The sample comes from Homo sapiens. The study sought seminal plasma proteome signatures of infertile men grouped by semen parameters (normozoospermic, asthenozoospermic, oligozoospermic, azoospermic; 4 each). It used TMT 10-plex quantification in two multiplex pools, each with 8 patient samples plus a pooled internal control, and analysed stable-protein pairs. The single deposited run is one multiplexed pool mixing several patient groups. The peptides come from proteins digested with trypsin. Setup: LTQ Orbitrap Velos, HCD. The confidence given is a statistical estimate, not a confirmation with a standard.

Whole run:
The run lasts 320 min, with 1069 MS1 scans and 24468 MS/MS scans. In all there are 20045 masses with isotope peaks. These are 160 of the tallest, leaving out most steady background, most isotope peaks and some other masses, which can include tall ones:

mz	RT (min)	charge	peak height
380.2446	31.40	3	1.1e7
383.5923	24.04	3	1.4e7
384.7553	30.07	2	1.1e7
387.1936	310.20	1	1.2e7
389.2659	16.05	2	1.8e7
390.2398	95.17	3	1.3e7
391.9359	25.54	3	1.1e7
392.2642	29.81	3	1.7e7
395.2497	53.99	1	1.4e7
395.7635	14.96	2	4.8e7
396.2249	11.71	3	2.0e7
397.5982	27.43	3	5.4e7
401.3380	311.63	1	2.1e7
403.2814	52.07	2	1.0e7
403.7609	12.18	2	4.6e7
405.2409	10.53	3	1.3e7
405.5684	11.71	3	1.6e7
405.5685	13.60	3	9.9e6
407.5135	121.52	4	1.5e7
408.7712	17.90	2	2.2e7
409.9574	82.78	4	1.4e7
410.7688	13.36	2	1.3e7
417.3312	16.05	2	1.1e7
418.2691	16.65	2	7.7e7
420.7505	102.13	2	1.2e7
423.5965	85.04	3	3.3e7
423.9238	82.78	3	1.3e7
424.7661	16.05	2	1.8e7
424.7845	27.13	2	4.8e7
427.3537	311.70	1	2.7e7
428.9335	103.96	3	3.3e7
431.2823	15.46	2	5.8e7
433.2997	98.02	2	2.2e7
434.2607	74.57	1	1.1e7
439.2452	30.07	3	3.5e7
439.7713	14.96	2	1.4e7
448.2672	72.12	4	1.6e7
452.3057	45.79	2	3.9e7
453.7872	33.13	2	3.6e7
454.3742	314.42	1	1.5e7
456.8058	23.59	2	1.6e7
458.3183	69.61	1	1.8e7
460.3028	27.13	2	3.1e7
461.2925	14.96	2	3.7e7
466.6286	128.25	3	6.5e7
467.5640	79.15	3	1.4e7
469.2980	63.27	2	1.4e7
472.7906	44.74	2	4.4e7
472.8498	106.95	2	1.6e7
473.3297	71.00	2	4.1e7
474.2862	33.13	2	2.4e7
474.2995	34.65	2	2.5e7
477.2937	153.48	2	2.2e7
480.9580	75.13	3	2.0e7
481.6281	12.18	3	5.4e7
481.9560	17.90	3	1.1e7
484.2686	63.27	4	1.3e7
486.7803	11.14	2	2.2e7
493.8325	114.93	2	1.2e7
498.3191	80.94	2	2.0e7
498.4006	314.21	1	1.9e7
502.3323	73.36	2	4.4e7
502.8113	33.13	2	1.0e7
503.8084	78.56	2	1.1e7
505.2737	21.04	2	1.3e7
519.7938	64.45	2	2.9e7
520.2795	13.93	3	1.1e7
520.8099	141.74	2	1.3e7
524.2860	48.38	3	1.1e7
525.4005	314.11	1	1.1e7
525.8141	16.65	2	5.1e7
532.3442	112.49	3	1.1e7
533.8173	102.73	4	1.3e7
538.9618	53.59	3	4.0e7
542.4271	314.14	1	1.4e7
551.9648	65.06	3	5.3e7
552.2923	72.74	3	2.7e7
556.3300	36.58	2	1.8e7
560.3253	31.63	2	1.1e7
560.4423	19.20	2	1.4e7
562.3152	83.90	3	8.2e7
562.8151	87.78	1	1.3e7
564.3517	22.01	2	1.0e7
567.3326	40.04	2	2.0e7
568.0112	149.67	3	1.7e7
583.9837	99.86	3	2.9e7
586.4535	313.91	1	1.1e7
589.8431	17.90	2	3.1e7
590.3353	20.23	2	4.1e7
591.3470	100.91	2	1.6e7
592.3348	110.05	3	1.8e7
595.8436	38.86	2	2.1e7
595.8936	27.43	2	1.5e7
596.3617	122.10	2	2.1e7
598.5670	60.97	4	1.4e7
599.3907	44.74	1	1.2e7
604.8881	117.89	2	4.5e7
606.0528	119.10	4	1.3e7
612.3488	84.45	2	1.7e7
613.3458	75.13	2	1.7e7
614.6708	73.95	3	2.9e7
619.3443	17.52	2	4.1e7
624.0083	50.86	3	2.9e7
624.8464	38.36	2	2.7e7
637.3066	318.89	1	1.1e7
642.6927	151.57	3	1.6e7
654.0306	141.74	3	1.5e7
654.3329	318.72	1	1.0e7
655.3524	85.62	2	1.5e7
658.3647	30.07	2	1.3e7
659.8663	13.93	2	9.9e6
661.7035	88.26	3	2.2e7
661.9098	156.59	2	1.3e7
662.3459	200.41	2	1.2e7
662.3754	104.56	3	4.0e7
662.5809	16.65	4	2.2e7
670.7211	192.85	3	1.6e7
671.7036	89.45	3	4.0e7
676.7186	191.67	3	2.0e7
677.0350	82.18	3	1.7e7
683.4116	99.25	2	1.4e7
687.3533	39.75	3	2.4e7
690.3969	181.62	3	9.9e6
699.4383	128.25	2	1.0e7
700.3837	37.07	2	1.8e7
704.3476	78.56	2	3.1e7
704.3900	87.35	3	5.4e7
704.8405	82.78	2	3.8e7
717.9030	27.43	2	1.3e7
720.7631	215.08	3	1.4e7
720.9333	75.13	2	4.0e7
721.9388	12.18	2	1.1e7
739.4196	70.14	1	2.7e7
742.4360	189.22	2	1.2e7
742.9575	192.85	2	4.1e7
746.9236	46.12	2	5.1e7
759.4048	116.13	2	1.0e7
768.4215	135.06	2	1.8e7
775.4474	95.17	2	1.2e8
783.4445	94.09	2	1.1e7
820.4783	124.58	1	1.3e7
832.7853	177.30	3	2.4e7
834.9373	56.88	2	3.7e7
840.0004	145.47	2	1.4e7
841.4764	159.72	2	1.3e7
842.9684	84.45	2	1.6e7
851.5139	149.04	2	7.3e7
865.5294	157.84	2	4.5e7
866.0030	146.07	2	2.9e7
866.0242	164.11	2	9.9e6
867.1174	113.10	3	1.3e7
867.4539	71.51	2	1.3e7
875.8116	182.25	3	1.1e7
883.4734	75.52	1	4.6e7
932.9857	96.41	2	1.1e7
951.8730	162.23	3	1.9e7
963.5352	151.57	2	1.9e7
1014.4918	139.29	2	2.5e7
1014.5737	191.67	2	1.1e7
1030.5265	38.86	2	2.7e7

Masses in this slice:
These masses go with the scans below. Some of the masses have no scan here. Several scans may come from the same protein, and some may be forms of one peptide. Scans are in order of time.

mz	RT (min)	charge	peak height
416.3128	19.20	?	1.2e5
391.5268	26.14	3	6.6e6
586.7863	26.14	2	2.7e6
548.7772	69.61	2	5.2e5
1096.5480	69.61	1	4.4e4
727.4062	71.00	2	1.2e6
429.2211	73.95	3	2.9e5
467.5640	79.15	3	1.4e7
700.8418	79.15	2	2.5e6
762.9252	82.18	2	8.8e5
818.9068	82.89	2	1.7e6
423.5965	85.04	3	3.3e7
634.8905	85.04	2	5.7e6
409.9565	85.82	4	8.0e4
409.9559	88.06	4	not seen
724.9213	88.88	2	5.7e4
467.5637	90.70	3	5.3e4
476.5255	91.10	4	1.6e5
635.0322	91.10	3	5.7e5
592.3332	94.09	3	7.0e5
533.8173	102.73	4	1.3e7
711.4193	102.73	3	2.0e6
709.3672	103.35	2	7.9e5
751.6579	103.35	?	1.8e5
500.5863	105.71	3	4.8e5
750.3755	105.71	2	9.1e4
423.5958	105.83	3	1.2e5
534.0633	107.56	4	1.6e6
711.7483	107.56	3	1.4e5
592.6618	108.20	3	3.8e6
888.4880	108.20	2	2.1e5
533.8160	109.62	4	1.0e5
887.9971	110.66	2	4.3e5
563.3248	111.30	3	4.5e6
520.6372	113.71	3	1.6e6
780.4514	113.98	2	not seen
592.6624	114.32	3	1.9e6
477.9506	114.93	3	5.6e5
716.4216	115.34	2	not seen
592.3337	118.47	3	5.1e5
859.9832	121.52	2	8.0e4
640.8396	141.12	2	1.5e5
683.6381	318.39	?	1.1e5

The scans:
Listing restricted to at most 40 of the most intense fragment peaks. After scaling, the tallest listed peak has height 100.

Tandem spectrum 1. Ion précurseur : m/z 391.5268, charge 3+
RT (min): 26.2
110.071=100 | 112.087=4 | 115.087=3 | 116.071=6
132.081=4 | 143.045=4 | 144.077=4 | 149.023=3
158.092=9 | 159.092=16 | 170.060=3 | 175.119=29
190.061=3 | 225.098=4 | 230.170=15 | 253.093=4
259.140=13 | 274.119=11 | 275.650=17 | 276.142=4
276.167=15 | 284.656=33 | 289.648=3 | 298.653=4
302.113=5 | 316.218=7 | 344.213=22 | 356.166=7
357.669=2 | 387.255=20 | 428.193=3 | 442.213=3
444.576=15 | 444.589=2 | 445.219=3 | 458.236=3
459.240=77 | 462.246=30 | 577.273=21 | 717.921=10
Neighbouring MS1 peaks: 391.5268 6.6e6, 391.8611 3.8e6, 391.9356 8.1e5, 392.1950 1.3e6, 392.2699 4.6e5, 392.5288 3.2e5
Best match: [TMT6plex]-NDHDWTR, almost certain
Source protein: Semenogelin-2 (SEMG2, Q02383)
Assignments:
- 110.071: Imm-H
- 112.087: Imm-R-NH3
- 158.092: y1-NH3
- 159.092: Imm-W
- 175.119: y1
- 225.098: internal DH-CO
- 230.170: whole tag
- 253.093: internal DH
- 259.140: y2-NH3
- 274.119: internal DW-CO
- 276.167: y2
- 289.648: b3-H2O++
- 298.653: b3++
- 302.113: internal DW
- 316.218: a1
- 344.213: b1
- 356.166: b4++
- 357.669: y5++
- 442.213: b2-NH3
- 445.219: y3-NH3
- 459.240: b2
- 462.246: y3
- 577.273: y4

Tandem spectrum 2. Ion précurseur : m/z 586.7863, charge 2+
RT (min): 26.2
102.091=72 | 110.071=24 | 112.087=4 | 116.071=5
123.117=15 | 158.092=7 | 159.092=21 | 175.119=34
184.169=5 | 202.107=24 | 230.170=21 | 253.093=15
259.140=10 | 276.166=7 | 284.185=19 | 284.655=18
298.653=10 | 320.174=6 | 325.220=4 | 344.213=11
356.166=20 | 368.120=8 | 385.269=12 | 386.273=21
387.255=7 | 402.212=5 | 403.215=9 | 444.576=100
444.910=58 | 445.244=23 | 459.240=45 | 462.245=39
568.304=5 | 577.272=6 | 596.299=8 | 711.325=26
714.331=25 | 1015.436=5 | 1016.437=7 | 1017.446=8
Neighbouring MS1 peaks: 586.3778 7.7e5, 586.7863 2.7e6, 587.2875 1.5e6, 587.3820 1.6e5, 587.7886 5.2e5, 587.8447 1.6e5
The same neutral mass as scan 1, in a different charge state and at about the same time. Recurring here: scan 1's b1, b2, b4++, y1, y2, y3 and y4.
Best match: [TMT6plex]-NDHDWTR, almost certain
Source protein: Semenogelin-2 (SEMG2, Q02383)
Assignments:
- 110.071: Imm-H
- 112.087: Imm-R-NH3
- 158.092: y1-NH3
- 159.092: Imm-W
- 175.119: y1
- 230.170: whole tag
- 259.140: y2-NH3
- 276.166: y2
- 344.213: b1
- 356.166: b4++
- 368.120: internal DHD
- 459.240: b2
- 462.245: y3
- 568.304: a3
- 577.272: y4
- 596.299: b3
- 711.325: b4
- 714.331: y5

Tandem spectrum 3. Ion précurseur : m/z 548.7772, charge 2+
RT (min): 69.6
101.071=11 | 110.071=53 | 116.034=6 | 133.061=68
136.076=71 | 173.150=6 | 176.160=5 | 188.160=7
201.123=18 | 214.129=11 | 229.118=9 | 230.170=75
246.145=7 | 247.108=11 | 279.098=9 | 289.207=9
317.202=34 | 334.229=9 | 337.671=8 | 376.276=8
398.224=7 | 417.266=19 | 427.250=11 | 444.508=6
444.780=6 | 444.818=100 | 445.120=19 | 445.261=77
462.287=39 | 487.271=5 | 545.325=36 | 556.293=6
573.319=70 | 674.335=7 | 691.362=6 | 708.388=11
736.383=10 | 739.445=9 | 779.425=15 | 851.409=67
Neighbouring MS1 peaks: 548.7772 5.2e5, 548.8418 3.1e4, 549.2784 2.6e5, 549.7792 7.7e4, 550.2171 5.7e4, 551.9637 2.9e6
Best match: [TMT6plex]-SQQYDLN, almost certain
Source protein: Semenogelin-2 (SEMG2, Q02383) (or a close relative)
Assignments:
- 101.071: Imm-Q
- 116.034: y1-NH3
- 133.061: y1
- 136.076: Imm-Y
- 229.118: y2-NH3
- 230.170: whole tag
- 246.145: y2
- 279.098: internal YD
- 289.207: a1
- 317.202: b1
- 417.266: a2
- 427.250: b2-H2O
- 445.261: b2
- 545.325: a3
- 556.293: b3-NH3
- 573.319: b3
- 708.388: a4
- 736.383: b4
- 851.409: b5

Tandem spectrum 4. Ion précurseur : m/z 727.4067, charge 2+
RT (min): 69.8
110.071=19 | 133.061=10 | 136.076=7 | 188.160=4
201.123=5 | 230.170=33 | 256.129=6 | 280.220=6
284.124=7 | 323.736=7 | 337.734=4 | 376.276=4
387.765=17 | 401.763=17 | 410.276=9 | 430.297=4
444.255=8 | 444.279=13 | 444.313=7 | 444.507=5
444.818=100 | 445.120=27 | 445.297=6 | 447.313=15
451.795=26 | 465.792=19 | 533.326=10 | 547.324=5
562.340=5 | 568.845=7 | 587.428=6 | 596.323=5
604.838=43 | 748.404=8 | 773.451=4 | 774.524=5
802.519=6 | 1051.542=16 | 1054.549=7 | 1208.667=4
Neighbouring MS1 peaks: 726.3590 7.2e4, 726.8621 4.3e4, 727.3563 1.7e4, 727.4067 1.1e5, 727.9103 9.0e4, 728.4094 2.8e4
Compared with scan 3, this peptide measures about 357.26 Da heavier. The peaks in common include scan 3's y1. Moved by the same mass: scan 3's b2 to 802.519 (b3 here), b5 to 1208.667 (b6 here).
Best match: [TMT6plex]-K[TMT6plex]SQQYDLN, almost certain
Source protein: Semenogelin-2 (SEMG2, Q02383) (or a close relative)
Assignments:
- 133.061: y1
- 136.076: Imm-Y
- 230.170: whole tag
- 465.792: b4++
- 547.324: b5++
- 587.428: b1
- 596.323: b6-NH3++
- 604.838: b6++
- 774.524: a3
- 802.519: b3
- 1208.667: b6

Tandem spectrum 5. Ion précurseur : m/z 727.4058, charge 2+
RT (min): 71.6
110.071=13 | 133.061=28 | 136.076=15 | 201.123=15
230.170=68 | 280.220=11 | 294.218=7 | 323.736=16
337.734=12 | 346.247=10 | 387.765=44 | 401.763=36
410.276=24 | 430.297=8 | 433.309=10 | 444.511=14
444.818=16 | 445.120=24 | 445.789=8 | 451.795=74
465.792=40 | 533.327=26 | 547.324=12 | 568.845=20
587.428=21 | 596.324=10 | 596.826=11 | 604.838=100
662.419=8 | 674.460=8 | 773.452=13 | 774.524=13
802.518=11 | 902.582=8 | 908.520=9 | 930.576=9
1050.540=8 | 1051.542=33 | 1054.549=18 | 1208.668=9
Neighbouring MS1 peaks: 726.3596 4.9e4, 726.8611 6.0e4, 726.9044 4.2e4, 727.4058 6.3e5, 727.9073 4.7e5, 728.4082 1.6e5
The same precursor as scan 4, but 2 min later. Shared peaks include that scan's b1, b3, b4++, b5++, b6, b6++ and y1.
Best match: [TMT6plex]-K[TMT6plex]SQQYDLN, almost certain
Source protein: Semenogelin-2 (SEMG2, Q02383) (or a close relative)
Assignments:
- 133.061: y1
- 136.076: Imm-Y
- 230.170: whole tag
- 465.792: b4++
- 547.324: b5++
- 587.428: b1
- 596.324: b6-NH3++
- 596.826: b6-NH3++ isotope
- 604.838: b6++
- 674.460: b2
- 774.524: a3
- 802.518: b3
- 902.582: a4
- 930.576: b4
- 1208.668: b6

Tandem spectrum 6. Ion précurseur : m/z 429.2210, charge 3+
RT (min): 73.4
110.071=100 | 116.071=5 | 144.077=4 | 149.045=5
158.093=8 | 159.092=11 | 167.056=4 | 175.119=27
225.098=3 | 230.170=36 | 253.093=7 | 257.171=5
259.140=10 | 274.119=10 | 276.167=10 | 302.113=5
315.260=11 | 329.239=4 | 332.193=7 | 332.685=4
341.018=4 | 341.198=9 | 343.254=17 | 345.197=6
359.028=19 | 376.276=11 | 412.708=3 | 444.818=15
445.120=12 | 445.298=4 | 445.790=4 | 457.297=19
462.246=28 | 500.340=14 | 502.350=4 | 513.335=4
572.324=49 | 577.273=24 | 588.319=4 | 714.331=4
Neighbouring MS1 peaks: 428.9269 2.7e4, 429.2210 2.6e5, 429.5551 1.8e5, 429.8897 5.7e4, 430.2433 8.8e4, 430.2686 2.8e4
Compared with scan 1, this peptide measures about 113.08 Da heavier. The peaks in common include that scan's y1, y2, y3 and y4. Shifted by that mass, divided by the ion's charge: that scan's b1 to 457.297 (b2 here), b2 to 572.324 (b3 here), b4++ to 412.708 (b5++ here).
Best match: [TMT6plex]-INDHDWTR, almost certain
Source protein: Semenogelin-2 (SEMG2, Q02383)
Assignments:
- 110.071: Imm-H
- 158.093: y1-NH3
- 159.092: Imm-W
- 175.119: y1
- 225.098: internal DH-CO
- 230.170: whole tag
- 253.093: internal DH
- 259.140: y2-NH3
- 274.119: internal DW-CO
- 276.167: y2
- 302.113: internal DW
- 315.260: a1
- 343.254: b1
- 412.708: b5++
- 457.297: b2
- 462.246: y3
- 572.324: b3
- 577.273: y4
- 714.331: y5

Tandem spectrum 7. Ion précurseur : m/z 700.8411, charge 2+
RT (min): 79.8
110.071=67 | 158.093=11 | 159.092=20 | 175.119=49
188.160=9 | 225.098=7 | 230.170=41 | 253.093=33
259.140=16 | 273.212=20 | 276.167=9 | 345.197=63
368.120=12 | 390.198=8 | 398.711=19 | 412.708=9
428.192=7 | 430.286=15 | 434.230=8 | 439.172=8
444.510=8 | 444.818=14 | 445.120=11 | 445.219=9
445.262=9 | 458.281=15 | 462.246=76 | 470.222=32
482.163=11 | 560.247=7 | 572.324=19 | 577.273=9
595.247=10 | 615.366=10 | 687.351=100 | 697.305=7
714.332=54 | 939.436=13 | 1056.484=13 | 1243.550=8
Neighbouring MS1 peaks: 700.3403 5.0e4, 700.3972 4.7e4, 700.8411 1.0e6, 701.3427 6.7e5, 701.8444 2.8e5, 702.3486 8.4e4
Relative to scan 6, this peptide measures about 115.03 Da heavier. Recurring here: that scan's y1, y2, y3, y4 and y5. Moved by the same mass, divided by the ion's charge: that scan's b1 to 458.281 (b2 here), b2 to 572.324 (b3 here), b3 to 687.351 (b4 here), b5++ to 470.222 (b6++ here).
Best match: [TMT6plex]-DINDHDWTR, almost certain
Source protein: Semenogelin-2 (SEMG2, Q02383)
Assignments:
- 110.071: Imm-H
- 158.093: y1-NH3
- 159.092: Imm-W
- 175.119: y1
- 225.098: internal DH-CO
- 230.170: whole tag
- 253.093: internal DH
- 259.140: y2-NH3
- 276.167: y2
- 345.197: b1
- 368.120: internal DHD
- 412.708: b5++
- 430.286: a2
- 439.172: internal HDW
- 445.219: y3-NH3
- 458.281: b2
- 462.246: y3
- 470.222: b6++
- 482.163: internal NDHD
- 560.247: y4-NH3
- 572.324: b3
- 577.273: y4
- 687.351: b4
- 697.305: y5-NH3
- 714.332: y5
- 939.436: b6
- 1056.484: y8

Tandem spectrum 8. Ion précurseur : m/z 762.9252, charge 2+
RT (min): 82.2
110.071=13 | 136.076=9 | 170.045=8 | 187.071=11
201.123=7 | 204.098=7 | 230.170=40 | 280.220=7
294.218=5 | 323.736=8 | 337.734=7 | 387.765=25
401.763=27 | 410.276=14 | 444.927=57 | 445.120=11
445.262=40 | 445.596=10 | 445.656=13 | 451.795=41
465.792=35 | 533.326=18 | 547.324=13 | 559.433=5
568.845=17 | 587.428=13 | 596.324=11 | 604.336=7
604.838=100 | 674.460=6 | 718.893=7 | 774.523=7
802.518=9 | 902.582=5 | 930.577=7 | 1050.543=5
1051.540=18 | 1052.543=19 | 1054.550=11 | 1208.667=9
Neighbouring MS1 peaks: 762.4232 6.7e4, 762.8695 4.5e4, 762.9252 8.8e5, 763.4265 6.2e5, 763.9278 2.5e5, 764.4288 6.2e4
Compared with scan 4, this peptide measures about 71.04 Da heavier. The peaks in common include scan 4's b1, b3, b4++, b5++, b6 and b6++. Moved by the same mass: that scan's y1 to 204.098 (y2 here).
Best match: [TMT6plex]-K[TMT6plex]SQQYDLNA, almost certain
Source protein: Semenogelin-2 (SEMG2, Q02383) (or a close relative)
Assignments:
- 136.076: Imm-Y
- 187.071: y2-NH3
- 204.098: y2
- 230.170: whole tag
- 465.792: b4++
- 547.324: b5++
- 559.433: a1
- 587.428: b1
- 596.324: b6-NH3++
- 604.838: b6++
- 674.460: b2
- 774.523: a3
- 802.518: b3
- 902.582: a4
- 930.577: b4
- 1208.667: b6

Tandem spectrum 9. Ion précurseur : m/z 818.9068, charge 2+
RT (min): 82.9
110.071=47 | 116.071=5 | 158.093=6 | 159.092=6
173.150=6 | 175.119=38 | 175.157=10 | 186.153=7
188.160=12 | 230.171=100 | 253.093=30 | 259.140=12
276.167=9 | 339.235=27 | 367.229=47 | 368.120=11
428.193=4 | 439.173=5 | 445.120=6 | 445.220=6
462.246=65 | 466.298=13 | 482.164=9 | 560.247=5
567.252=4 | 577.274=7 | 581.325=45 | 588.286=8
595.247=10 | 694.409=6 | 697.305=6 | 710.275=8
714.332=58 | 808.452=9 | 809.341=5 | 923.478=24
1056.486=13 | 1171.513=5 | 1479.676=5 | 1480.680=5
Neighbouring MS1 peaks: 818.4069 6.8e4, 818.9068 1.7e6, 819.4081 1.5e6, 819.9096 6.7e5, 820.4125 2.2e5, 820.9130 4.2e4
Relative to scan 7, this peptide measures about 236.13 Da heavier. Recurring here: that scan's y1, y2, y3, y4, y5 and y8. Moved by the same mass, divided by the ion's charge: that scan's b1 to 581.325 (b3 here), b2 to 694.409 (b4 here), b3 to 808.452 (b5 here), b4 to 923.478 (b6 here), b6++ to 588.286 (b8++ here).
Best match: [TMT6plex]-HVDINDHDWTR, almost certain
Source protein: Semenogelin-2 (SEMG2, Q02383)
Assignments:
- 110.071: Imm-H
- 158.093: y1-NH3
- 159.092: Imm-W
- 175.119: y1
- 230.171: whole tag
- 253.093: internal DH
- 259.140: y2-NH3
- 276.167: y2
- 339.235: a1
- 367.229: b1
- 368.120: internal DHD
- 439.173: internal HDW
- 445.220: y3-NH3
- 462.246: y3
- 466.298: b2
- 482.164: internal NDHD
- 560.247: y4-NH3
- 577.274: y4
- 581.325: b3
- 588.286: b8++
- 694.409: b4
- 697.305: y5-NH3
- 714.332: y5
- 808.452: b5
- 923.478: b6
- 1056.486: y8
- 1171.513: y9

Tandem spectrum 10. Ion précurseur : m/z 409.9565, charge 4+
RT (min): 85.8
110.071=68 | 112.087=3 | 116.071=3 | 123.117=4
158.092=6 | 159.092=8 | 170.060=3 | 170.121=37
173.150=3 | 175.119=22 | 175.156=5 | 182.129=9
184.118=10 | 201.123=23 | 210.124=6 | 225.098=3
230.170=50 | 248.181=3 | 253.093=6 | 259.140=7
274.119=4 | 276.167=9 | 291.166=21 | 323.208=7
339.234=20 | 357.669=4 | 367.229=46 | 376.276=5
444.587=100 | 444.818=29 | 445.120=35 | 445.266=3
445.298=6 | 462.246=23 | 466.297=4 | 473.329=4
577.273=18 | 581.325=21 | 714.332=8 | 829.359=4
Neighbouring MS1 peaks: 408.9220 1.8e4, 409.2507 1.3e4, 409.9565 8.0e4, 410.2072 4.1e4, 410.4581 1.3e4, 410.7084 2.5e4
The same neutral mass as scan 9, at another charge, but 3 min later. Shared peaks include scan 9's b1, b2, b3, y1, y2, y3, y4 and y5.
Best match: [TMT6plex]-HVDINDHDWTR, almost certain
Source protein: Semenogelin-2 (SEMG2, Q02383)
Assignments:
- 110.071: Imm-H
- 112.087: Imm-R-NH3
- 158.092: y1-NH3
- 159.092: Imm-W
- 175.119: y1
- 184.118: b1++
- 225.098: internal DH-CO
- 230.170: whole tag
- 253.093: internal DH
- 259.140: y2-NH3
- 276.167: y2
- 291.166: b3++
- 339.234: a1
- 357.669: y5++
- 367.229: b1
- 462.246: y3
- 466.297: b2
- 577.273: y4
- 581.325: b3
- 714.332: y5
- 829.359: y6

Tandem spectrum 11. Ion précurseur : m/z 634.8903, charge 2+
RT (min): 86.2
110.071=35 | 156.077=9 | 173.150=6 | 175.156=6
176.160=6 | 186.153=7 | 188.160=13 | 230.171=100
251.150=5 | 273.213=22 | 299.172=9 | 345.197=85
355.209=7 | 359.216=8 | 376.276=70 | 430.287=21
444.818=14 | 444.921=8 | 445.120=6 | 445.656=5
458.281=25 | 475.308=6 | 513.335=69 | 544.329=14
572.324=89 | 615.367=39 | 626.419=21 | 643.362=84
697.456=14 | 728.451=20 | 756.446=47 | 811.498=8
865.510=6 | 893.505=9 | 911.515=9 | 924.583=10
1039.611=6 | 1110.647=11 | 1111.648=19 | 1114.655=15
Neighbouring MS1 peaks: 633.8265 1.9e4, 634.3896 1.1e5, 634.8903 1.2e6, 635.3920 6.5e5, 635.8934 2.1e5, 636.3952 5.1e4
Best match: [TMT6plex]-DLNALHK[TMT6plex], almost certain
Source protein: Semenogelin-2 (SEMG2, Q02383) (or a close relative)
Assignments:
- 110.071: Imm-H
- 230.171: whole tag
- 251.150: internal LH
- 299.172: internal LNA
- 345.197: b1
- 376.276: y1
- 430.287: a2
- 458.281: b2
- 513.335: y2
- 544.329: a3
- 572.324: b3
- 615.367: a4
- 626.419: y3
- 643.362: b4
- 697.456: y4
- 728.451: a5
- 756.446: b5
- 811.498: y5
- 865.510: a6
- 893.505: b6
- 924.583: y6

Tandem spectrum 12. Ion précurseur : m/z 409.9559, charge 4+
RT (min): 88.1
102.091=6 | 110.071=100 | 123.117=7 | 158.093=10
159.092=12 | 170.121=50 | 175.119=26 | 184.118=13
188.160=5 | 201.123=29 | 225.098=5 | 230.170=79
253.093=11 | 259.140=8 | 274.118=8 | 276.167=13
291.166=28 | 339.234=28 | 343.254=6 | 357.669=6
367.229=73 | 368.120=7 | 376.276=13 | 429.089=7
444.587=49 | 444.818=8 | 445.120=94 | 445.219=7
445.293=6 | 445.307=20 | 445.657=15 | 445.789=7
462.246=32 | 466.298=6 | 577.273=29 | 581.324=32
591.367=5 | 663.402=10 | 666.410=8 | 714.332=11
The same precursor as scan 10, but 2 min later. Shared peaks include that scan's b3, b3++, y1, y2, y3, y4, y5 and y5++.
Best match: [TMT6plex]-HVDINDHDWTR, almost certain
Source protein: Semenogelin-2 (SEMG2, Q02383)
Assignments:
- 110.071: Imm-H
- 158.093: y1-NH3
- 159.092: Imm-W
- 175.119: y1
- 184.118: b1++
- 225.098: internal DH-CO
- 230.170: whole tag
- 253.093: internal DH
- 259.140: y2-NH3
- 276.167: y2
- 291.166: b3++
- 339.234: a1
- 357.669: y5++
- 367.229: b1
- 368.120: internal DHD
- 445.219: y3-NH3
- 462.246: y3
- 466.298: b2
- 577.273: y4
- 581.324: b3
- 714.332: y5

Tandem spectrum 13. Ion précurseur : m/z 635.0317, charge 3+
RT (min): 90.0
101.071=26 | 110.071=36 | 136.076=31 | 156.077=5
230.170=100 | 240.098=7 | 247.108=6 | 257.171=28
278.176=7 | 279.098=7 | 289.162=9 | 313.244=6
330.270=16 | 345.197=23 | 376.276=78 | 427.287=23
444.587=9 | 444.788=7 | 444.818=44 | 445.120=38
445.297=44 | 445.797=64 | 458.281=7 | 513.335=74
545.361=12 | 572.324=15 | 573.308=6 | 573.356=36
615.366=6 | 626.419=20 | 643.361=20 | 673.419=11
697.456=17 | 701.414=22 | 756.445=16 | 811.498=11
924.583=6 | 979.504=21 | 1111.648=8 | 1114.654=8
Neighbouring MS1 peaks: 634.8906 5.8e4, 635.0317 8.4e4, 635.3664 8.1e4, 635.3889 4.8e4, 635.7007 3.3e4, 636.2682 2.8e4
Against scan 11, this peptide measures about 634.31 Da heavier. Recurring here: scan 11's y1, y2, y3, y4, y5 and y6. Shifted by that mass: scan 11's b1 to 979.504 (b6 here).
Best match: K[TMT6plex]SQQYDLNALHK[TMT6plex], almost certain
Source protein: Semenogelin-2 (SEMG2, Q02383) (or a close relative)
Assignments:
- 101.071: Imm-Q
- 110.071: Imm-H
- 136.076: Imm-Y
- 230.170: whole tag
- 257.171: y2++
- 278.176: b3-H2O++
- 279.098: internal YD
- 330.270: a1
- 376.276: y1
- 427.287: b2-H2O
- 445.297: b2
- 513.335: y2
- 545.361: a3
- 573.356: b3
- 626.419: y3
- 673.419: a4
- 697.456: y4
- 701.414: b4
- 811.498: y5
- 924.583: y6
- 979.504: b6

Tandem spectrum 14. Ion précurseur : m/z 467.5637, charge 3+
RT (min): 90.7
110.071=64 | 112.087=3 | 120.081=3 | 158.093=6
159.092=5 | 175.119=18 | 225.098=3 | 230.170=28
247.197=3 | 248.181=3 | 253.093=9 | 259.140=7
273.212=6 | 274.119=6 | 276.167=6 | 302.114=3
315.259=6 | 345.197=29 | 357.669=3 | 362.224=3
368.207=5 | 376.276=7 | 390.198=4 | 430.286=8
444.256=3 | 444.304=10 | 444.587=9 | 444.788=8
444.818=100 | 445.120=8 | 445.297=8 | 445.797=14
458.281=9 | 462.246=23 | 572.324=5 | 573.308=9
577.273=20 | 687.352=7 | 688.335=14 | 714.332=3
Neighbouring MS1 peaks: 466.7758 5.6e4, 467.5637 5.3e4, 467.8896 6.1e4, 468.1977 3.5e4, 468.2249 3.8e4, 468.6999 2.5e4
The same neutral mass as scan 7, in a different charge state, but 11 min later. Recurring here: that scan's b2, b3, b4, y1, y2, y3, y4 and y5.
Best match: [TMT6plex]-DINDHDWTR, almost certain
Source protein: Semenogelin-2 (SEMG2, Q02383)
Assignments:
- 110.071: Imm-H
- 112.087: Imm-R-NH3
- 158.093: y1-NH3
- 159.092: Imm-W
- 175.119: y1
- 225.098: internal DH-CO
- 230.170: whole tag
- 253.093: internal DH
- 259.140: y2-NH3
- 274.119: internal DW-CO
- 276.167: y2
- 302.114: internal DW
- 345.197: b1
- 357.669: y5++
- 430.286: a2
- 458.281: b2
- 462.246: y3
- 572.324: b3
- 577.273: y4
- 687.352: b4
- 714.332: y5

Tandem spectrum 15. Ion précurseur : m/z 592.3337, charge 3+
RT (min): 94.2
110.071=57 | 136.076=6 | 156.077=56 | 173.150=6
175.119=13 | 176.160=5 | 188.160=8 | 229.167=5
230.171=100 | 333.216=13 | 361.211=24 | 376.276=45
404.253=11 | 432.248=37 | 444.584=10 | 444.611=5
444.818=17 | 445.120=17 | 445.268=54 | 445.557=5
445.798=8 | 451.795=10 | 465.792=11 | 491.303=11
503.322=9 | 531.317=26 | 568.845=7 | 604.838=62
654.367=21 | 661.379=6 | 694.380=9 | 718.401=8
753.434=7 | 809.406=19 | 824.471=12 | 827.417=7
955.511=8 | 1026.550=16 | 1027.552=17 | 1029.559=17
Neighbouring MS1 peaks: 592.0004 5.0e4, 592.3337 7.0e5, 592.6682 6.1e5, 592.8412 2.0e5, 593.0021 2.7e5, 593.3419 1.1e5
Best match: [TMT6plex]-K[TMT6plex]SQQYDLNALH, almost certain
Source protein: Semenogelin-2 (SEMG2, Q02383) (or a close relative)
Assignments:
- 110.071: Imm-H
- 136.076: Imm-Y
- 156.077: y1
- 230.171: whole tag
- 465.792: b4++
- 604.838: b6++
- 661.379: b7++
- 718.401: b8++

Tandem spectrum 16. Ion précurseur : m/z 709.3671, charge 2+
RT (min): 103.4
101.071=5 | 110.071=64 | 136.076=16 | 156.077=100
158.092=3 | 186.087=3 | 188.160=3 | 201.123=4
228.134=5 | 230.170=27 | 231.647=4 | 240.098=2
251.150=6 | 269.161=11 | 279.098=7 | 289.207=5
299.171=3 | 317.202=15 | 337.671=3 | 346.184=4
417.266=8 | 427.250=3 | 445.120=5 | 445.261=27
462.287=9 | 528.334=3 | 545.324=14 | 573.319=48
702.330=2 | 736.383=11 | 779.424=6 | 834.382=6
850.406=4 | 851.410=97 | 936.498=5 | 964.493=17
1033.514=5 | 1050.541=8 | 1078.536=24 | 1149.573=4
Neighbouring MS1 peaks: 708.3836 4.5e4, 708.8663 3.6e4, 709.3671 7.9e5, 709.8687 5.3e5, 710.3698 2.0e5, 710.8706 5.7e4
Relative to scan 3, this peptide measures about 321.18 Da heavier. The peaks in common include scan 3's b1, b2, b3, b4 and b5.
Best match: [TMT6plex]-SQQYDLNALH, almost certain
Source protein: Semenogelin-2 (SEMG2, Q02383) (or a close relative)
Assignments:
- 101.071: Imm-Q
- 110.071: Imm-H
- 136.076: Imm-Y
- 156.077: y1
- 158.092: internal NA-CO
- 186.087: internal NA
- 228.134: internal LN
- 230.170: whole tag
- 251.150: y2-H2O
- 269.161: y2
- 279.098: internal YD
- 289.207: a1
- 299.171: internal LNA
- 317.202: b1
- 417.266: a2
- 427.250: b2-H2O
- 445.261: b2
- 545.324: a3
- 573.319: b3
- 736.383: b4
- 834.382: b5-NH3
- 851.410: b5
- 936.498: a6
- 964.493: b6
- 1050.541: a7
- 1078.536: b7
- 1149.573: b8

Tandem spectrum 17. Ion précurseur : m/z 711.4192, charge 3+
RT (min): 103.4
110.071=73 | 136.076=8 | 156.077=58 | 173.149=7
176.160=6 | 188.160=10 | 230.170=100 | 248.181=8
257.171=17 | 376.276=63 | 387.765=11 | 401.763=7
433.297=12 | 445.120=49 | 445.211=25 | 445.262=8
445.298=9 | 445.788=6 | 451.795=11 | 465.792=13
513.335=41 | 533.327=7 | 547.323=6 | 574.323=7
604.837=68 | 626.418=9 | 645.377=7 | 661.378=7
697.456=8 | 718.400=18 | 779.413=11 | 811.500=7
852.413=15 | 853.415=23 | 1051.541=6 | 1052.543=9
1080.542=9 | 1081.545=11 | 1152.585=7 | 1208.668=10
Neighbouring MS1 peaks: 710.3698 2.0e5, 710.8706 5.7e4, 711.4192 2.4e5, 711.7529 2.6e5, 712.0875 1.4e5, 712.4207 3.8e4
Relative to scan 13, this peptide measures about 229.16 Da heavier. Shared peaks include that scan's y1, y2, y2++, y3, y4 and y5. Shifted by that mass: that scan's b6 to 1208.668.
Best match: [TMT6plex]-K[TMT6plex]SQQYDLNALHK[TMT6plex], almost certain
Source protein: Semenogelin-2 (SEMG2, Q02383) (or a close relative)
Assignments:
- 110.071: Imm-H
- 136.076: Imm-Y
- 230.170: whole tag
- 257.171: y2++
- 376.276: y1
- 401.763: b3++
- 465.792: b4++
- 513.335: y2
- 547.323: b5++
- 604.837: b6++
- 626.418: y3
- 661.378: b7++
- 697.456: y4
- 718.400: b8++
- 811.500: y5
- 1208.668: b6

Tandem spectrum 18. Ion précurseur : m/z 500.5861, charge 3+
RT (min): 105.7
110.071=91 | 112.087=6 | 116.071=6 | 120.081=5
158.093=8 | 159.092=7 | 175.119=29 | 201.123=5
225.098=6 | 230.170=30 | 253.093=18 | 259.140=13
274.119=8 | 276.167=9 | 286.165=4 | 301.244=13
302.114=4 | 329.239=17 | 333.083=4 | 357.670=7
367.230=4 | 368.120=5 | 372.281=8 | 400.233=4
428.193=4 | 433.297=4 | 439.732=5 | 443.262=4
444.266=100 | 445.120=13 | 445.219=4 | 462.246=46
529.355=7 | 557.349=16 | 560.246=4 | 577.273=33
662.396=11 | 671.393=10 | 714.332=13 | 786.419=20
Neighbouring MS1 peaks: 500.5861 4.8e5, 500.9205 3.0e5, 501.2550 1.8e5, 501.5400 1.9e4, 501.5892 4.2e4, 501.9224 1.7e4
Relative to scan 14, this peptide measures about 99.07 Da heavier. Recurring here: that scan's y1, y2, y3, y4, y5 and y5++. Moved by the same mass: that scan's b1 to 444.266 (b2 here), b2 to 557.349 (b3 here), b3 to 671.393 (b4 here), b4 to 786.419 (b5 here).
Best match: [TMT6plex]-VDINDHDWTR, almost certain
Source protein: Semenogelin-2 (SEMG2, Q02383)
Assignments:
- 110.071: Imm-H
- 112.087: Imm-R-NH3
- 158.093: y1-NH3
- 159.092: Imm-W
- 175.119: y1
- 225.098: internal DH-CO
- 230.170: whole tag
- 253.093: internal DH
- 259.140: y2-NH3
- 274.119: internal DW-CO
- 276.167: y2
- 301.244: a1
- 302.114: internal DW
- 329.239: b1
- 357.670: y5++
- 368.120: internal DHD
- 444.266: b2
- 445.219: y3-NH3
- 462.246: y3
- 529.355: a3
- 557.349: b3
- 560.246: y4-NH3
- 577.273: y4
- 671.393: b4
- 714.332: y5
- 786.419: b5

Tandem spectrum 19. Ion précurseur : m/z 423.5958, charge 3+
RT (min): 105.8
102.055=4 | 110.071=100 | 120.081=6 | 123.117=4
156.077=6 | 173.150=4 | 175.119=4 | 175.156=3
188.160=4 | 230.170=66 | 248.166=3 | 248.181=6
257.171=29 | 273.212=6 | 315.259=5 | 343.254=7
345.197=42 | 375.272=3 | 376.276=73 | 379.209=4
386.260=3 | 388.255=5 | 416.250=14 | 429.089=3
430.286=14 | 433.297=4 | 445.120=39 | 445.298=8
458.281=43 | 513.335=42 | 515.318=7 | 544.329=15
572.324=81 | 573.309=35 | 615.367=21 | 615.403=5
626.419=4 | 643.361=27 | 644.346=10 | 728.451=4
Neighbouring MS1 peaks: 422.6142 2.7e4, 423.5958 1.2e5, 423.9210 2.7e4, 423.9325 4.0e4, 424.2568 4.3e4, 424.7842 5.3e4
The same neutral mass as scan 11, in a different charge state, but 20 min later. The peaks in common include that scan's b1, b2, b3, b4, y1, y2 and y3.
Best match: [TMT6plex]-DLNALHK[TMT6plex], almost certain
Source protein: Semenogelin-2 (SEMG2, Q02383) (or a close relative)
Assignments:
- 110.071: Imm-H
- 230.170: whole tag
- 257.171: y2++
- 345.197: b1
- 376.276: y1
- 430.286: a2
- 458.281: b2
- 513.335: y2
- 544.329: a3
- 572.324: b3
- 615.367: a4
- 626.419: y3
- 643.361: b4

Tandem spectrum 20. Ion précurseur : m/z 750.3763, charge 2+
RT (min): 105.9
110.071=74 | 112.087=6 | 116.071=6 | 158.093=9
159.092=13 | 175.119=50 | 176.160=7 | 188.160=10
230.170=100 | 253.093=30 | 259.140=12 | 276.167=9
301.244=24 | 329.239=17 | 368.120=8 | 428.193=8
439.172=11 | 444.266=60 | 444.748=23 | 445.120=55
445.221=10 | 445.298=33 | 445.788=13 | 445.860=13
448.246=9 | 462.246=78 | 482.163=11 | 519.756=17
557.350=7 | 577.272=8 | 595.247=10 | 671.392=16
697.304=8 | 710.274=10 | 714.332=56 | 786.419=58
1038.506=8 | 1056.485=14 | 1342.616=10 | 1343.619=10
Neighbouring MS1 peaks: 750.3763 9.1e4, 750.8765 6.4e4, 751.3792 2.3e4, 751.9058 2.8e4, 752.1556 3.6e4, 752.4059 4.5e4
The same neutral mass as scan 18, at another charge and at about the same time. The peaks in common include that scan's b3, b4, b5, y1, y2, y3, y4 and y5.
Best match: [TMT6plex]-VDINDHDWTR, almost certain
Source protein: Semenogelin-2 (SEMG2, Q02383)
Assignments:
- 110.071: Imm-H
- 112.087: Imm-R-NH3
- 158.093: y1-NH3
- 159.092: Imm-W
- 175.119: y1
- 230.170: whole tag
- 253.093: internal DH
- 259.140: y2-NH3
- 276.167: y2
- 301.244: a1
- 329.239: b1
- 368.120: internal DHD
- 439.172: internal HDW
- 444.266: b2
- 445.221: y3-NH3
- 462.246: y3
- 482.163: internal NDHD
- 519.756: b7++
- 557.350: b3
- 577.272: y4
- 671.392: b4
- 697.304: y5-NH3
- 714.332: y5
- 786.419: b5
- 1038.506: b7
- 1056.485: y8

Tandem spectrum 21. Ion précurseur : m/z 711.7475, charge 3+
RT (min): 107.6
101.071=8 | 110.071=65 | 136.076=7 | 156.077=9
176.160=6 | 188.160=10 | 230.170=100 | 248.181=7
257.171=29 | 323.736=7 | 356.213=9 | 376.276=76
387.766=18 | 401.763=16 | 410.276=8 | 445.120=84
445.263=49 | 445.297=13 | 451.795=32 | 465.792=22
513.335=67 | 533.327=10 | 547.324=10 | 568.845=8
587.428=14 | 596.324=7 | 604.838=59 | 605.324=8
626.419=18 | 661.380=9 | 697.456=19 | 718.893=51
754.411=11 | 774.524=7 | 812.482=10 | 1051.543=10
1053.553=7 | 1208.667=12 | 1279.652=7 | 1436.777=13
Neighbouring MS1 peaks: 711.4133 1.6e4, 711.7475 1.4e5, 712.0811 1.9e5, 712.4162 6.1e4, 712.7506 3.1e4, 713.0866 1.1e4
Relative to scan 17, this peptide measures about 0.98 Da heavier. The peaks in common include that scan's b6, b6++, b7++, y1, y2, y2++, y3 and y4. Moved by the same mass, divided by the ion's charge: scan 17's b8++ to 718.893, y5 to 812.482.
Best match: [TMT6plex]-K[TMT6plex]SQQYDLN[Deamidated]ALHK[TMT6plex], almost certain
Source protein: Semenogelin-2 (SEMG2, Q02383) (or a close relative)
Assignments:
- 101.071: Imm-Q
- 110.071: Imm-H
- 136.076: Imm-Y
- 230.170: whole tag
- 257.171: y2++
- 376.276: y1
- 401.763: b3++
- 465.792: b4++
- 513.335: y2
- 547.324: b5++
- 587.428: b1
- 596.324: b6-NH3++
- 604.838: b6++
- 626.419: y3
- 661.380: b7++
- 697.456: y4
- 718.893: b8++
- 754.411: b9++
- 774.524: a3
- 812.482: y5
- 1208.667: b6
- 1436.777: b8

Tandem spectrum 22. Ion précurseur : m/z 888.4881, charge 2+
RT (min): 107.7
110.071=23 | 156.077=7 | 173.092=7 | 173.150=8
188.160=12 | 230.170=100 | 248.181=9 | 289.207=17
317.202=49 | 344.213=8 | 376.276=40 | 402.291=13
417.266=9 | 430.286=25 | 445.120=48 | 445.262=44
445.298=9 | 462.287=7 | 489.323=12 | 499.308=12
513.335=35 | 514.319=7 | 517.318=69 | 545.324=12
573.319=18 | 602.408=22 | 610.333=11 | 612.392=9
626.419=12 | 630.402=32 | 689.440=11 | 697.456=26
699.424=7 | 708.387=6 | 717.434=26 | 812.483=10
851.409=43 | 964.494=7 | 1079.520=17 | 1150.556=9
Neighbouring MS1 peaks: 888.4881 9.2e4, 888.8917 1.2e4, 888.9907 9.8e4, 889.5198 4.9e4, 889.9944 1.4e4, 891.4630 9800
Relative to scan 21, this peptide measures about 357.26 Da lighter. Recurring here: that scan's y1, y2, y3, y4 and y5. Moved by the same mass: scan 21's b6 to 851.409 (b5 here), b8 to 1079.520 (b7 here).
Best match: [TMT6plex]-SQQYDLN[Deamidated]ALHK[TMT6plex], almost certain
Source protein: Semenogelin-2 (SEMG2, Q02383) (or a close relative)
Assignments:
- 110.071: Imm-H
- 230.170: whole tag
- 289.207: a1
- 317.202: b1
- 376.276: y1
- 417.266: a2
- 445.262: b2
- 513.335: y2
- 545.324: a3
- 573.319: b3
- 626.419: y3
- 697.456: y4
- 812.483: y5
- 851.409: b5
- 964.494: b6
- 1079.520: b7
- 1150.556: b8

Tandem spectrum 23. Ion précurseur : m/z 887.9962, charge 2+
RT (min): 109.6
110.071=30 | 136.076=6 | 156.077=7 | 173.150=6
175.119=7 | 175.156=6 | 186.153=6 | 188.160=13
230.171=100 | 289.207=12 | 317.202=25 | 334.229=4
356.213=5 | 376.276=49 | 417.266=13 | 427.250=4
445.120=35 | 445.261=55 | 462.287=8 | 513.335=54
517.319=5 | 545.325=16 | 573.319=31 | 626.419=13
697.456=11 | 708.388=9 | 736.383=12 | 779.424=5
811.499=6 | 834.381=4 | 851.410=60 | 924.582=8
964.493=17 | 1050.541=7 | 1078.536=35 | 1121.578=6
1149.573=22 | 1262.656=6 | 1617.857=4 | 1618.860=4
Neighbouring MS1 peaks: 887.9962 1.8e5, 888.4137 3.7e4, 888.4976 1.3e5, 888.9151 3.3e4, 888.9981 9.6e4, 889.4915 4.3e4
Against scan 22, this peptide measures about 0.98 Da lighter. The peaks in common include that scan's b2, b3, b5, b6, y1, y2, y3 and y4. Moved by the same mass: that scan's b7 to 1078.536, b8 to 1149.573, y5 to 811.499.
Best match: [TMT6plex]-SQQYDLNALHK[TMT6plex], almost certain
Source protein: Semenogelin-2 (SEMG2, Q02383) (or a close relative)
Assignments:
- 110.071: Imm-H
- 136.076: Imm-Y
- 230.171: whole tag
- 289.207: a1
- 317.202: b1
- 376.276: y1
- 417.266: a2
- 427.250: b2-H2O
- 445.261: b2
- 513.335: y2
- 545.325: a3
- 573.319: b3
- 626.419: y3
- 697.456: y4
- 708.388: a4
- 736.383: b4
- 811.499: y5
- 834.381: b5-NH3
- 851.410: b5
- 924.582: y6
- 964.493: b6
- 1050.541: a7
- 1078.536: b7
- 1121.578: a8
- 1149.573: b8
- 1262.656: b9

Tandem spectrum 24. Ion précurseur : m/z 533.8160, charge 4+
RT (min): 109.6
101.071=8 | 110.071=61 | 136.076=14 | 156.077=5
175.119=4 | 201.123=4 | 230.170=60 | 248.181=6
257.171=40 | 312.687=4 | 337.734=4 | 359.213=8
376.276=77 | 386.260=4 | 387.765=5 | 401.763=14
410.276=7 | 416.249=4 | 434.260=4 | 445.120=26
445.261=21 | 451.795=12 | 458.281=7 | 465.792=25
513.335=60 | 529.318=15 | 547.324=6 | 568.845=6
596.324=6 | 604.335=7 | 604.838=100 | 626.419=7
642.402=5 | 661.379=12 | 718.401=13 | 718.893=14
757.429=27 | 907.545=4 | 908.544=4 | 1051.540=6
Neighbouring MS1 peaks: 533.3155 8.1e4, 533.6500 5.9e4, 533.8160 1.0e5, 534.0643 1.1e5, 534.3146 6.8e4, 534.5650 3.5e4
The same neutral mass as scan 17, in a different charge state, but 6 min later. Recurring here: scan 17's b5++, b6++, b7++, b8++, y1, y2, y2++ and y3.
Best match: [TMT6plex]-K[TMT6plex]SQQYDLNALHK[TMT6plex], almost certain
Source protein: Semenogelin-2 (SEMG2, Q02383) (or a close relative)
Assignments:
- 101.071: Imm-Q
- 110.071: Imm-H
- 136.076: Imm-Y
- 230.170: whole tag
- 257.171: y2++
- 337.734: b2++
- 376.276: y1
- 401.763: b3++
- 465.792: b4++
- 513.335: y2
- 529.318: precursor-H2O++++
- 547.324: b5++
- 596.324: b6-NH3++
- 604.838: b6++
- 626.419: y3
- 661.379: b7++
- 718.401: b8++

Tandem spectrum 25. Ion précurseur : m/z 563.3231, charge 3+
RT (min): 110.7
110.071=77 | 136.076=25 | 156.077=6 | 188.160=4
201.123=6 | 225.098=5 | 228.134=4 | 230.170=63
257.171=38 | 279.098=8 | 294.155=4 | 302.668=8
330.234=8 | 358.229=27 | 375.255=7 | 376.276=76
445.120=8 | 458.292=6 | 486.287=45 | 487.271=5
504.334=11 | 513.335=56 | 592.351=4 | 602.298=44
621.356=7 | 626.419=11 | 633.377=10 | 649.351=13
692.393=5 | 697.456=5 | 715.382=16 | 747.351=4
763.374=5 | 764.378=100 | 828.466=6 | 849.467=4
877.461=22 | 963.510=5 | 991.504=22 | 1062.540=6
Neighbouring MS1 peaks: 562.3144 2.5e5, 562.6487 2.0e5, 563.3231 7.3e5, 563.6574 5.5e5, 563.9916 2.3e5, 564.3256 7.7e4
Compared with scan 23, this peptide measures about 87.03 Da lighter. The peaks in common include scan 23's y1, y2, y3 and y4. Moved by the same mass: that scan's b2 to 358.229 (b1 here), b3 to 486.287 (b2 here), b4 to 649.351 (b3 here), b5 to 764.378 (b4 here), b6 to 877.461 (b5 here).
Best match: [TMT6plex]-QQYDLNALHK[TMT6plex], almost certain
Source protein: Semenogelin-2 (SEMG2, Q02383) (or a close relative)
Assignments:
- 110.071: Imm-H
- 136.076: Imm-Y
- 228.134: internal LN
- 230.170: whole tag
- 257.171: y2++
- 279.098: internal YD
- 330.234: a1
- 358.229: b1
- 376.276: y1
- 458.292: a2
- 486.287: b2
- 513.335: y2
- 621.356: a3
- 626.419: y3
- 649.351: b3
- 697.456: y4
- 747.351: b4-NH3
- 764.378: b4
- 849.467: a5
- 877.461: b5
- 963.510: a6
- 991.504: b6
- 1062.540: b7

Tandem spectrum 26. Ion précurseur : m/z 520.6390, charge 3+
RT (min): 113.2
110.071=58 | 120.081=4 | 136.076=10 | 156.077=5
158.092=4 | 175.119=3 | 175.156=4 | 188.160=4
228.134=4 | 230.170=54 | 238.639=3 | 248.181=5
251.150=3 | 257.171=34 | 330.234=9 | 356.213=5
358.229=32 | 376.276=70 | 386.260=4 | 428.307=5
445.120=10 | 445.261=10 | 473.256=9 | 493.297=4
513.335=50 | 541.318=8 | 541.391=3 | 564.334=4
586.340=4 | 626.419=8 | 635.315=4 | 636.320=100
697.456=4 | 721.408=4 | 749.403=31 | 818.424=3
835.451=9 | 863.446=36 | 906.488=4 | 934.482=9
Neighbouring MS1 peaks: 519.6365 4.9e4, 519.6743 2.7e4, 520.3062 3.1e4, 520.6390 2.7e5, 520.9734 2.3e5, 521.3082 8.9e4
Relative to scan 25, this peptide measures about 128.05 Da lighter. The peaks in common include that scan's b1, y1, y2, y2++, y3 and y4. Moved by the same mass: scan 25's b4 to 636.320 (b3 here), b5 to 749.403 (b4 here), b6 to 863.446 (b5 here), b7 to 934.482 (b6 here).
Best match: [TMT6plex]-QYDLNALHK[TMT6plex], almost certain
Source protein: Semenogelin-2 (SEMG2, Q02383) (or a close relative)
Assignments:
- 110.071: Imm-H
- 136.076: Imm-Y
- 228.134: internal LN
- 230.170: whole tag
- 251.150: internal LH
- 257.171: y2++
- 330.234: a1
- 358.229: b1
- 376.276: y1
- 493.297: a2
- 513.335: y2
- 626.419: y3
- 636.320: b3
- 697.456: y4
- 721.408: a4
- 749.403: b4
- 835.451: a5
- 863.446: b5
- 906.488: a6
- 934.482: b6

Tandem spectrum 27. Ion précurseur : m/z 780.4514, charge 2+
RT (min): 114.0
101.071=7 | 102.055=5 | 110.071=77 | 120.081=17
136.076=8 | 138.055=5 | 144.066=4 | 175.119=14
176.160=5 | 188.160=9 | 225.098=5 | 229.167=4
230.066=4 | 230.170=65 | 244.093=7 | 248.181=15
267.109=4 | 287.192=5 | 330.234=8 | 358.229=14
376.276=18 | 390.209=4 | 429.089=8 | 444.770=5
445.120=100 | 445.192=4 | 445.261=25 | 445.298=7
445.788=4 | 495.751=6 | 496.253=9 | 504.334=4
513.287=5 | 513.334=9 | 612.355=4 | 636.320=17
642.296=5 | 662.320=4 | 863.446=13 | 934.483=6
Same neutral mass as scan 26, at another charge. Shared peaks include that scan's b1, b3, b5, b6, y1 and y2.
Best match: [TMT6plex]-QYDLNALHK[TMT6plex], almost certain
Source protein: Semenogelin-2 (SEMG2, Q02383) (or a close relative)
Assignments:
- 101.071: Imm-Q
- 110.071: Imm-H
- 136.076: Imm-Y
- 230.170: whole tag
- 330.234: a1
- 358.229: b1
- 376.276: y1
- 513.334: y2
- 636.320: b3
- 863.446: b5
- 934.483: b6

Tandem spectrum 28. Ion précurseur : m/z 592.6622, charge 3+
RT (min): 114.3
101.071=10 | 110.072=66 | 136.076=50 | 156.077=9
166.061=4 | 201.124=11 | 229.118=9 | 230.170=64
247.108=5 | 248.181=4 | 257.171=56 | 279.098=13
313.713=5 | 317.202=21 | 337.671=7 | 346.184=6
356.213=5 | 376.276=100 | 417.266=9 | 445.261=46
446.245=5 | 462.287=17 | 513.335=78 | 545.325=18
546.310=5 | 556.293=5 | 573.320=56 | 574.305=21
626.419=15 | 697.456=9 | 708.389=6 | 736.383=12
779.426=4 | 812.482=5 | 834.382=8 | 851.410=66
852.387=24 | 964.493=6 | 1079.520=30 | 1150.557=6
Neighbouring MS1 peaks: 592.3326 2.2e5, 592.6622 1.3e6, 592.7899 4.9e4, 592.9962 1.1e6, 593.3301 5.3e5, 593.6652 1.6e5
The same neutral mass as scan 22, at another charge, but 7 min later. Shared peaks include scan 22's b6, b7, b8, y1, y2, y3, y4 and y5.
Best match: [TMT6plex]-SQQYDLN[Deamidated]ALHK[TMT6plex], almost certain
Source protein: Semenogelin-2 (SEMG2, Q02383) (or a close relative)
Assignments:
- 101.071: Imm-Q
- 110.072: Imm-H
- 136.076: Imm-Y
- 201.124: internal DL-CO
- 229.118: internal DL
- 230.170: whole tag
- 257.171: y2++
- 279.098: internal YD
- 313.713: y3++
- 317.202: b1
- 376.276: y1
- 417.266: a2
- 445.261: b2
- 513.335: y2
- 545.325: a3
- 556.293: b3-NH3
- 573.320: b3
- 626.419: y3
- 697.456: y4
- 708.389: a4
- 736.383: b4
- 812.482: y5
- 834.382: b5-NH3
- 851.410: b5
- 964.493: b6
- 1079.520: b7
- 1150.557: b8

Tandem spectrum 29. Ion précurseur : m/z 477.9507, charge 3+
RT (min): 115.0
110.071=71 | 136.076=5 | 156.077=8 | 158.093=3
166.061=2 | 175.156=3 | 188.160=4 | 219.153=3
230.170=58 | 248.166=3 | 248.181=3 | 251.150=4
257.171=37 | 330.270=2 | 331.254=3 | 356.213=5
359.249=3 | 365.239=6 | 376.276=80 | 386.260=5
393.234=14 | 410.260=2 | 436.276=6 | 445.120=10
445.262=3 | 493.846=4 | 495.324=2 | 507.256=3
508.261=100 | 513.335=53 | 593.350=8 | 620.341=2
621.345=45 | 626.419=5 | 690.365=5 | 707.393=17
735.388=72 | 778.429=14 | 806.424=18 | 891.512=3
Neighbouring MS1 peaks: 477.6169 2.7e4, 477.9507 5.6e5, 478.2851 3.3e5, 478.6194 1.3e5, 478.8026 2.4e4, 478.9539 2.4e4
Compared with scan 27, this peptide measures about 128.06 Da lighter. The peaks in common include that scan's y1 and y2. Shifted by that mass: that scan's b3 to 508.261 (b2 here), b5 to 735.388 (b4 here), b6 to 806.424 (b5 here).
Best match: [TMT6plex]-YDLNALHK[TMT6plex], almost certain
Source protein: Semenogelin-2 (SEMG2, Q02383) (or a close relative)
Assignments:
- 110.071: Imm-H
- 136.076: Imm-Y
- 230.170: whole tag
- 251.150: internal LH
- 257.171: y2++
- 359.249: y1-NH3
- 365.239: a1
- 376.276: y1
- 393.234: b1
- 495.324: y2-H2O
- 508.261: b2
- 513.335: y2
- 593.350: a3
- 621.345: b3
- 626.419: y3
- 707.393: a4
- 735.388: b4
- 778.429: a5
- 806.424: b5

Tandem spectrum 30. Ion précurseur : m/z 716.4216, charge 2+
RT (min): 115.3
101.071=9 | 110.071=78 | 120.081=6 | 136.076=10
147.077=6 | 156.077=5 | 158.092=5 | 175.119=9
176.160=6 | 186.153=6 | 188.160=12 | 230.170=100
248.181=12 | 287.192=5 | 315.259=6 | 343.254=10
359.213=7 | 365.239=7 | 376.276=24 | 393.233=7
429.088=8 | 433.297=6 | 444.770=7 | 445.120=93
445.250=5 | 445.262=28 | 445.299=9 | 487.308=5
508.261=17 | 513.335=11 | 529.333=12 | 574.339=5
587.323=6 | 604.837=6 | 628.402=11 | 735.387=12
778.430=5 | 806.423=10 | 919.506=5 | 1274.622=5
The same neutral mass as scan 29, in a different charge state and at about the same time. Shared peaks include scan 29's b1, b2, b4, b5, y1 and y2.
Best match: [TMT6plex]-YDLNALHK[TMT6plex], almost certain
Source protein: Semenogelin-2 (SEMG2, Q02383) (or a close relative)
Assignments:
- 110.071: Imm-H
- 136.076: Imm-Y
- 230.170: whole tag
- 365.239: a1
- 376.276: y1
- 393.233: b1
- 508.261: b2
- 513.335: y2
- 735.387: b4
- 778.430: a5
- 806.423: b5
- 919.506: b6

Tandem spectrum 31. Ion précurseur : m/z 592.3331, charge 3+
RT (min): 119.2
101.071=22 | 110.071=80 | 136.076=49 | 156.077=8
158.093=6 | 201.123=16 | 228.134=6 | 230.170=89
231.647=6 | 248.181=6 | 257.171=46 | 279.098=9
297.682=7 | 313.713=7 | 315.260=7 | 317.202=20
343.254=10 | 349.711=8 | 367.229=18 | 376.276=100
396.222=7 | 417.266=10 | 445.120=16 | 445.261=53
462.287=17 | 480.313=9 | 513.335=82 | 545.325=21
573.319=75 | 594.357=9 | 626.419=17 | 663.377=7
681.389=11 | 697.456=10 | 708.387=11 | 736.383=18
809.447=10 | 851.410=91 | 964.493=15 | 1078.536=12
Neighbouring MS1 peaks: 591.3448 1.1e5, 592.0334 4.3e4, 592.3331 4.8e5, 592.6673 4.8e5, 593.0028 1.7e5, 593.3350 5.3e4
Same neutral mass as scan 23, in a different charge state, but 10 min later. The peaks in common include that scan's b4, b5, b6, b7, y1, y2, y3 and y4.
Best match: [TMT6plex]-SQQYDLNALHK[TMT6plex], almost certain
Source protein: Semenogelin-2 (SEMG2, Q02383) (or a close relative)
Assignments:
- 101.071: Imm-Q
- 110.071: Imm-H
- 136.076: Imm-Y
- 228.134: internal LN
- 230.170: whole tag
- 257.171: y2++
- 279.098: internal YD
- 313.713: y3++
- 317.202: b1
- 376.276: y1
- 417.266: a2
- 445.261: b2
- 513.335: y2
- 545.325: a3
- 573.319: b3
- 626.419: y3
- 697.456: y4
- 708.387: a4
- 736.383: b4
- 851.410: b5
- 964.493: b6
- 1078.536: b7

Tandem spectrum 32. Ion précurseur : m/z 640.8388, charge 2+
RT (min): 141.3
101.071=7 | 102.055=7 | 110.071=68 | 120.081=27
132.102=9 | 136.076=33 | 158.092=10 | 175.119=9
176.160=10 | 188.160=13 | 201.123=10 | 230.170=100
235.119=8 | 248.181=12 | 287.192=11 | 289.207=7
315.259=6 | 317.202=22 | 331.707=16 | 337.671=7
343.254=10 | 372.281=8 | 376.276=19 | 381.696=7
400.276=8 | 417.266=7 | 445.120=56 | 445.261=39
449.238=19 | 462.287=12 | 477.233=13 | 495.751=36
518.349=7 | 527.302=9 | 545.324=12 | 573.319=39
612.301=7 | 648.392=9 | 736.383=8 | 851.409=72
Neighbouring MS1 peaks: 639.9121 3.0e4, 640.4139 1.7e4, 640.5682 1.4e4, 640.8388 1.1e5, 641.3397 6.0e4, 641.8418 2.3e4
Compared with scan 16, this peptide measures about 137.06 Da lighter. Recurring here: scan 16's b1, b2, b3, b4 and b5. Shifted by that mass: scan 16's y2 to 132.102 (y1 here).
Best match: [TMT6plex]-SQQYDLNAL, almost certain
Source protein: Semenogelin-2 (SEMG2, Q02383) (or a close relative)
Assignments:
- 101.071: Imm-Q
- 132.102: y1
- 136.076: Imm-Y
- 230.170: whole tag
- 289.207: a1
- 317.202: b1
- 417.266: a2
- 445.261: b2
- 545.324: a3
- 573.319: b3
- 736.383: b4
- 851.409: b5

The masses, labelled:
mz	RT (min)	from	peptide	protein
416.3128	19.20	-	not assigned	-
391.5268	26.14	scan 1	[TMT6plex]-NDHDWTR	SEMG2
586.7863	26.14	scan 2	[TMT6plex]-NDHDWTR	SEMG2
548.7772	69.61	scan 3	[TMT6plex]-SQQYDLN	SEMG2 (or a close relative)
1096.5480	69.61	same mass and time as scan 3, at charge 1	[TMT6plex]-SQQYDLN	SEMG2 (or a close relative)
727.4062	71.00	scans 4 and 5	[TMT6plex]-K[TMT6plex]SQQYDLN	SEMG2 (or a close relative)
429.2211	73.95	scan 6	[TMT6plex]-INDHDWTR	SEMG2
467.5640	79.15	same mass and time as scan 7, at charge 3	[TMT6plex]-DINDHDWTR	SEMG2
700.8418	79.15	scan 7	[TMT6plex]-DINDHDWTR	SEMG2
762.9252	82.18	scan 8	[TMT6plex]-K[TMT6plex]SQQYDLNA	SEMG2 (or a close relative)
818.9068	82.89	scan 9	[TMT6plex]-HVDINDHDWTR	SEMG2
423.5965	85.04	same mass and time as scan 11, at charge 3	[TMT6plex]-DLNALHK[TMT6plex]	SEMG2 (or a close relative)
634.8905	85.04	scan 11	[TMT6plex]-DLNALHK[TMT6plex]	SEMG2 (or a close relative)
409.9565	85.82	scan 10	[TMT6plex]-HVDINDHDWTR	SEMG2
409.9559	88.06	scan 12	[TMT6plex]-HVDINDHDWTR	SEMG2
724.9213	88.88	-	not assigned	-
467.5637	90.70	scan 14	[TMT6plex]-DINDHDWTR	SEMG2
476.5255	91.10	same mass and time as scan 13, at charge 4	K[TMT6plex]SQQYDLNALHK[TMT6plex]	SEMG2 (or a close relative)
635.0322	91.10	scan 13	K[TMT6plex]SQQYDLNALHK[TMT6plex]	SEMG2 (or a close relative)
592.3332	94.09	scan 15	[TMT6plex]-K[TMT6plex]SQQYDLNALH	SEMG2 (or a close relative)
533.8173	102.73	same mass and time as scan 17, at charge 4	[TMT6plex]-K[TMT6plex]SQQYDLNALHK[TMT6plex]	SEMG2 (or a close relative)
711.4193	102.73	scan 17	[TMT6plex]-K[TMT6plex]SQQYDLNALHK[TMT6plex]	SEMG2 (or a close relative)
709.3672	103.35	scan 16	[TMT6plex]-SQQYDLNALH	SEMG2 (or a close relative)
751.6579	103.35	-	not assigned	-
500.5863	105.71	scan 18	[TMT6plex]-VDINDHDWTR	SEMG2
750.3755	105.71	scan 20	[TMT6plex]-VDINDHDWTR	SEMG2
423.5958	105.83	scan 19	[TMT6plex]-DLNALHK[TMT6plex]	SEMG2 (or a close relative)
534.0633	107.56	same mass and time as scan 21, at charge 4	[TMT6plex]-K[TMT6plex]SQQYDLN[Deamidated]ALHK[TMT6plex]	SEMG2 (or a close relative)
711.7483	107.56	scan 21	[TMT6plex]-K[TMT6plex]SQQYDLN[Deamidated]ALHK[TMT6plex]	SEMG2 (or a close relative)
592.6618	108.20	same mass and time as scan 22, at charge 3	[TMT6plex]-SQQYDLN[Deamidated]ALHK[TMT6plex]	SEMG2 (or a close relative)
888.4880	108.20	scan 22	[TMT6plex]-SQQYDLN[Deamidated]ALHK[TMT6plex]	SEMG2 (or a close relative)
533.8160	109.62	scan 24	[TMT6plex]-K[TMT6plex]SQQYDLNALHK[TMT6plex]	SEMG2 (or a close relative)
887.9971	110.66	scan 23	[TMT6plex]-SQQYDLNALHK[TMT6plex]	SEMG2 (or a close relative)
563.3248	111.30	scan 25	[TMT6plex]-QQYDLNALHK[TMT6plex]	SEMG2 (or a close relative)
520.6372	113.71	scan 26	[TMT6plex]-QYDLNALHK[TMT6plex]	SEMG2 (or a close relative)
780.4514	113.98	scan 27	[TMT6plex]-QYDLNALHK[TMT6plex]	SEMG2 (or a close relative)
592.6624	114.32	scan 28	[TMT6plex]-SQQYDLN[Deamidated]ALHK[TMT6plex]	SEMG2 (or a close relative)
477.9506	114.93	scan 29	[TMT6plex]-YDLNALHK[TMT6plex]	SEMG2 (or a close relative)
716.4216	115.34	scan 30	[TMT6plex]-YDLNALHK[TMT6plex]	SEMG2 (or a close relative)
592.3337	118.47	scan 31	[TMT6plex]-SQQYDLNALHK[TMT6plex]	SEMG2 (or a close relative)
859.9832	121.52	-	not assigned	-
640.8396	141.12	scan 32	[TMT6plex]-SQQYDLNAL	SEMG2 (or a close relative)
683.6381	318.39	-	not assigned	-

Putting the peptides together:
- Scans 1, 2, 3, 4, 5, 6, 7, 8, 9, 10, 11, 12, 13, 14, 15, 16, 17, 18, 19, 20, 21, 22, 23, 24, 25, 26, 27, 28, 29, 30, 31 and 32: 17 peptides of Semenogelin-2 (SEMG2, Q02383). These scans cover residues 70-92 of its 582 residues. 12 of the peptides could also come from a close relative.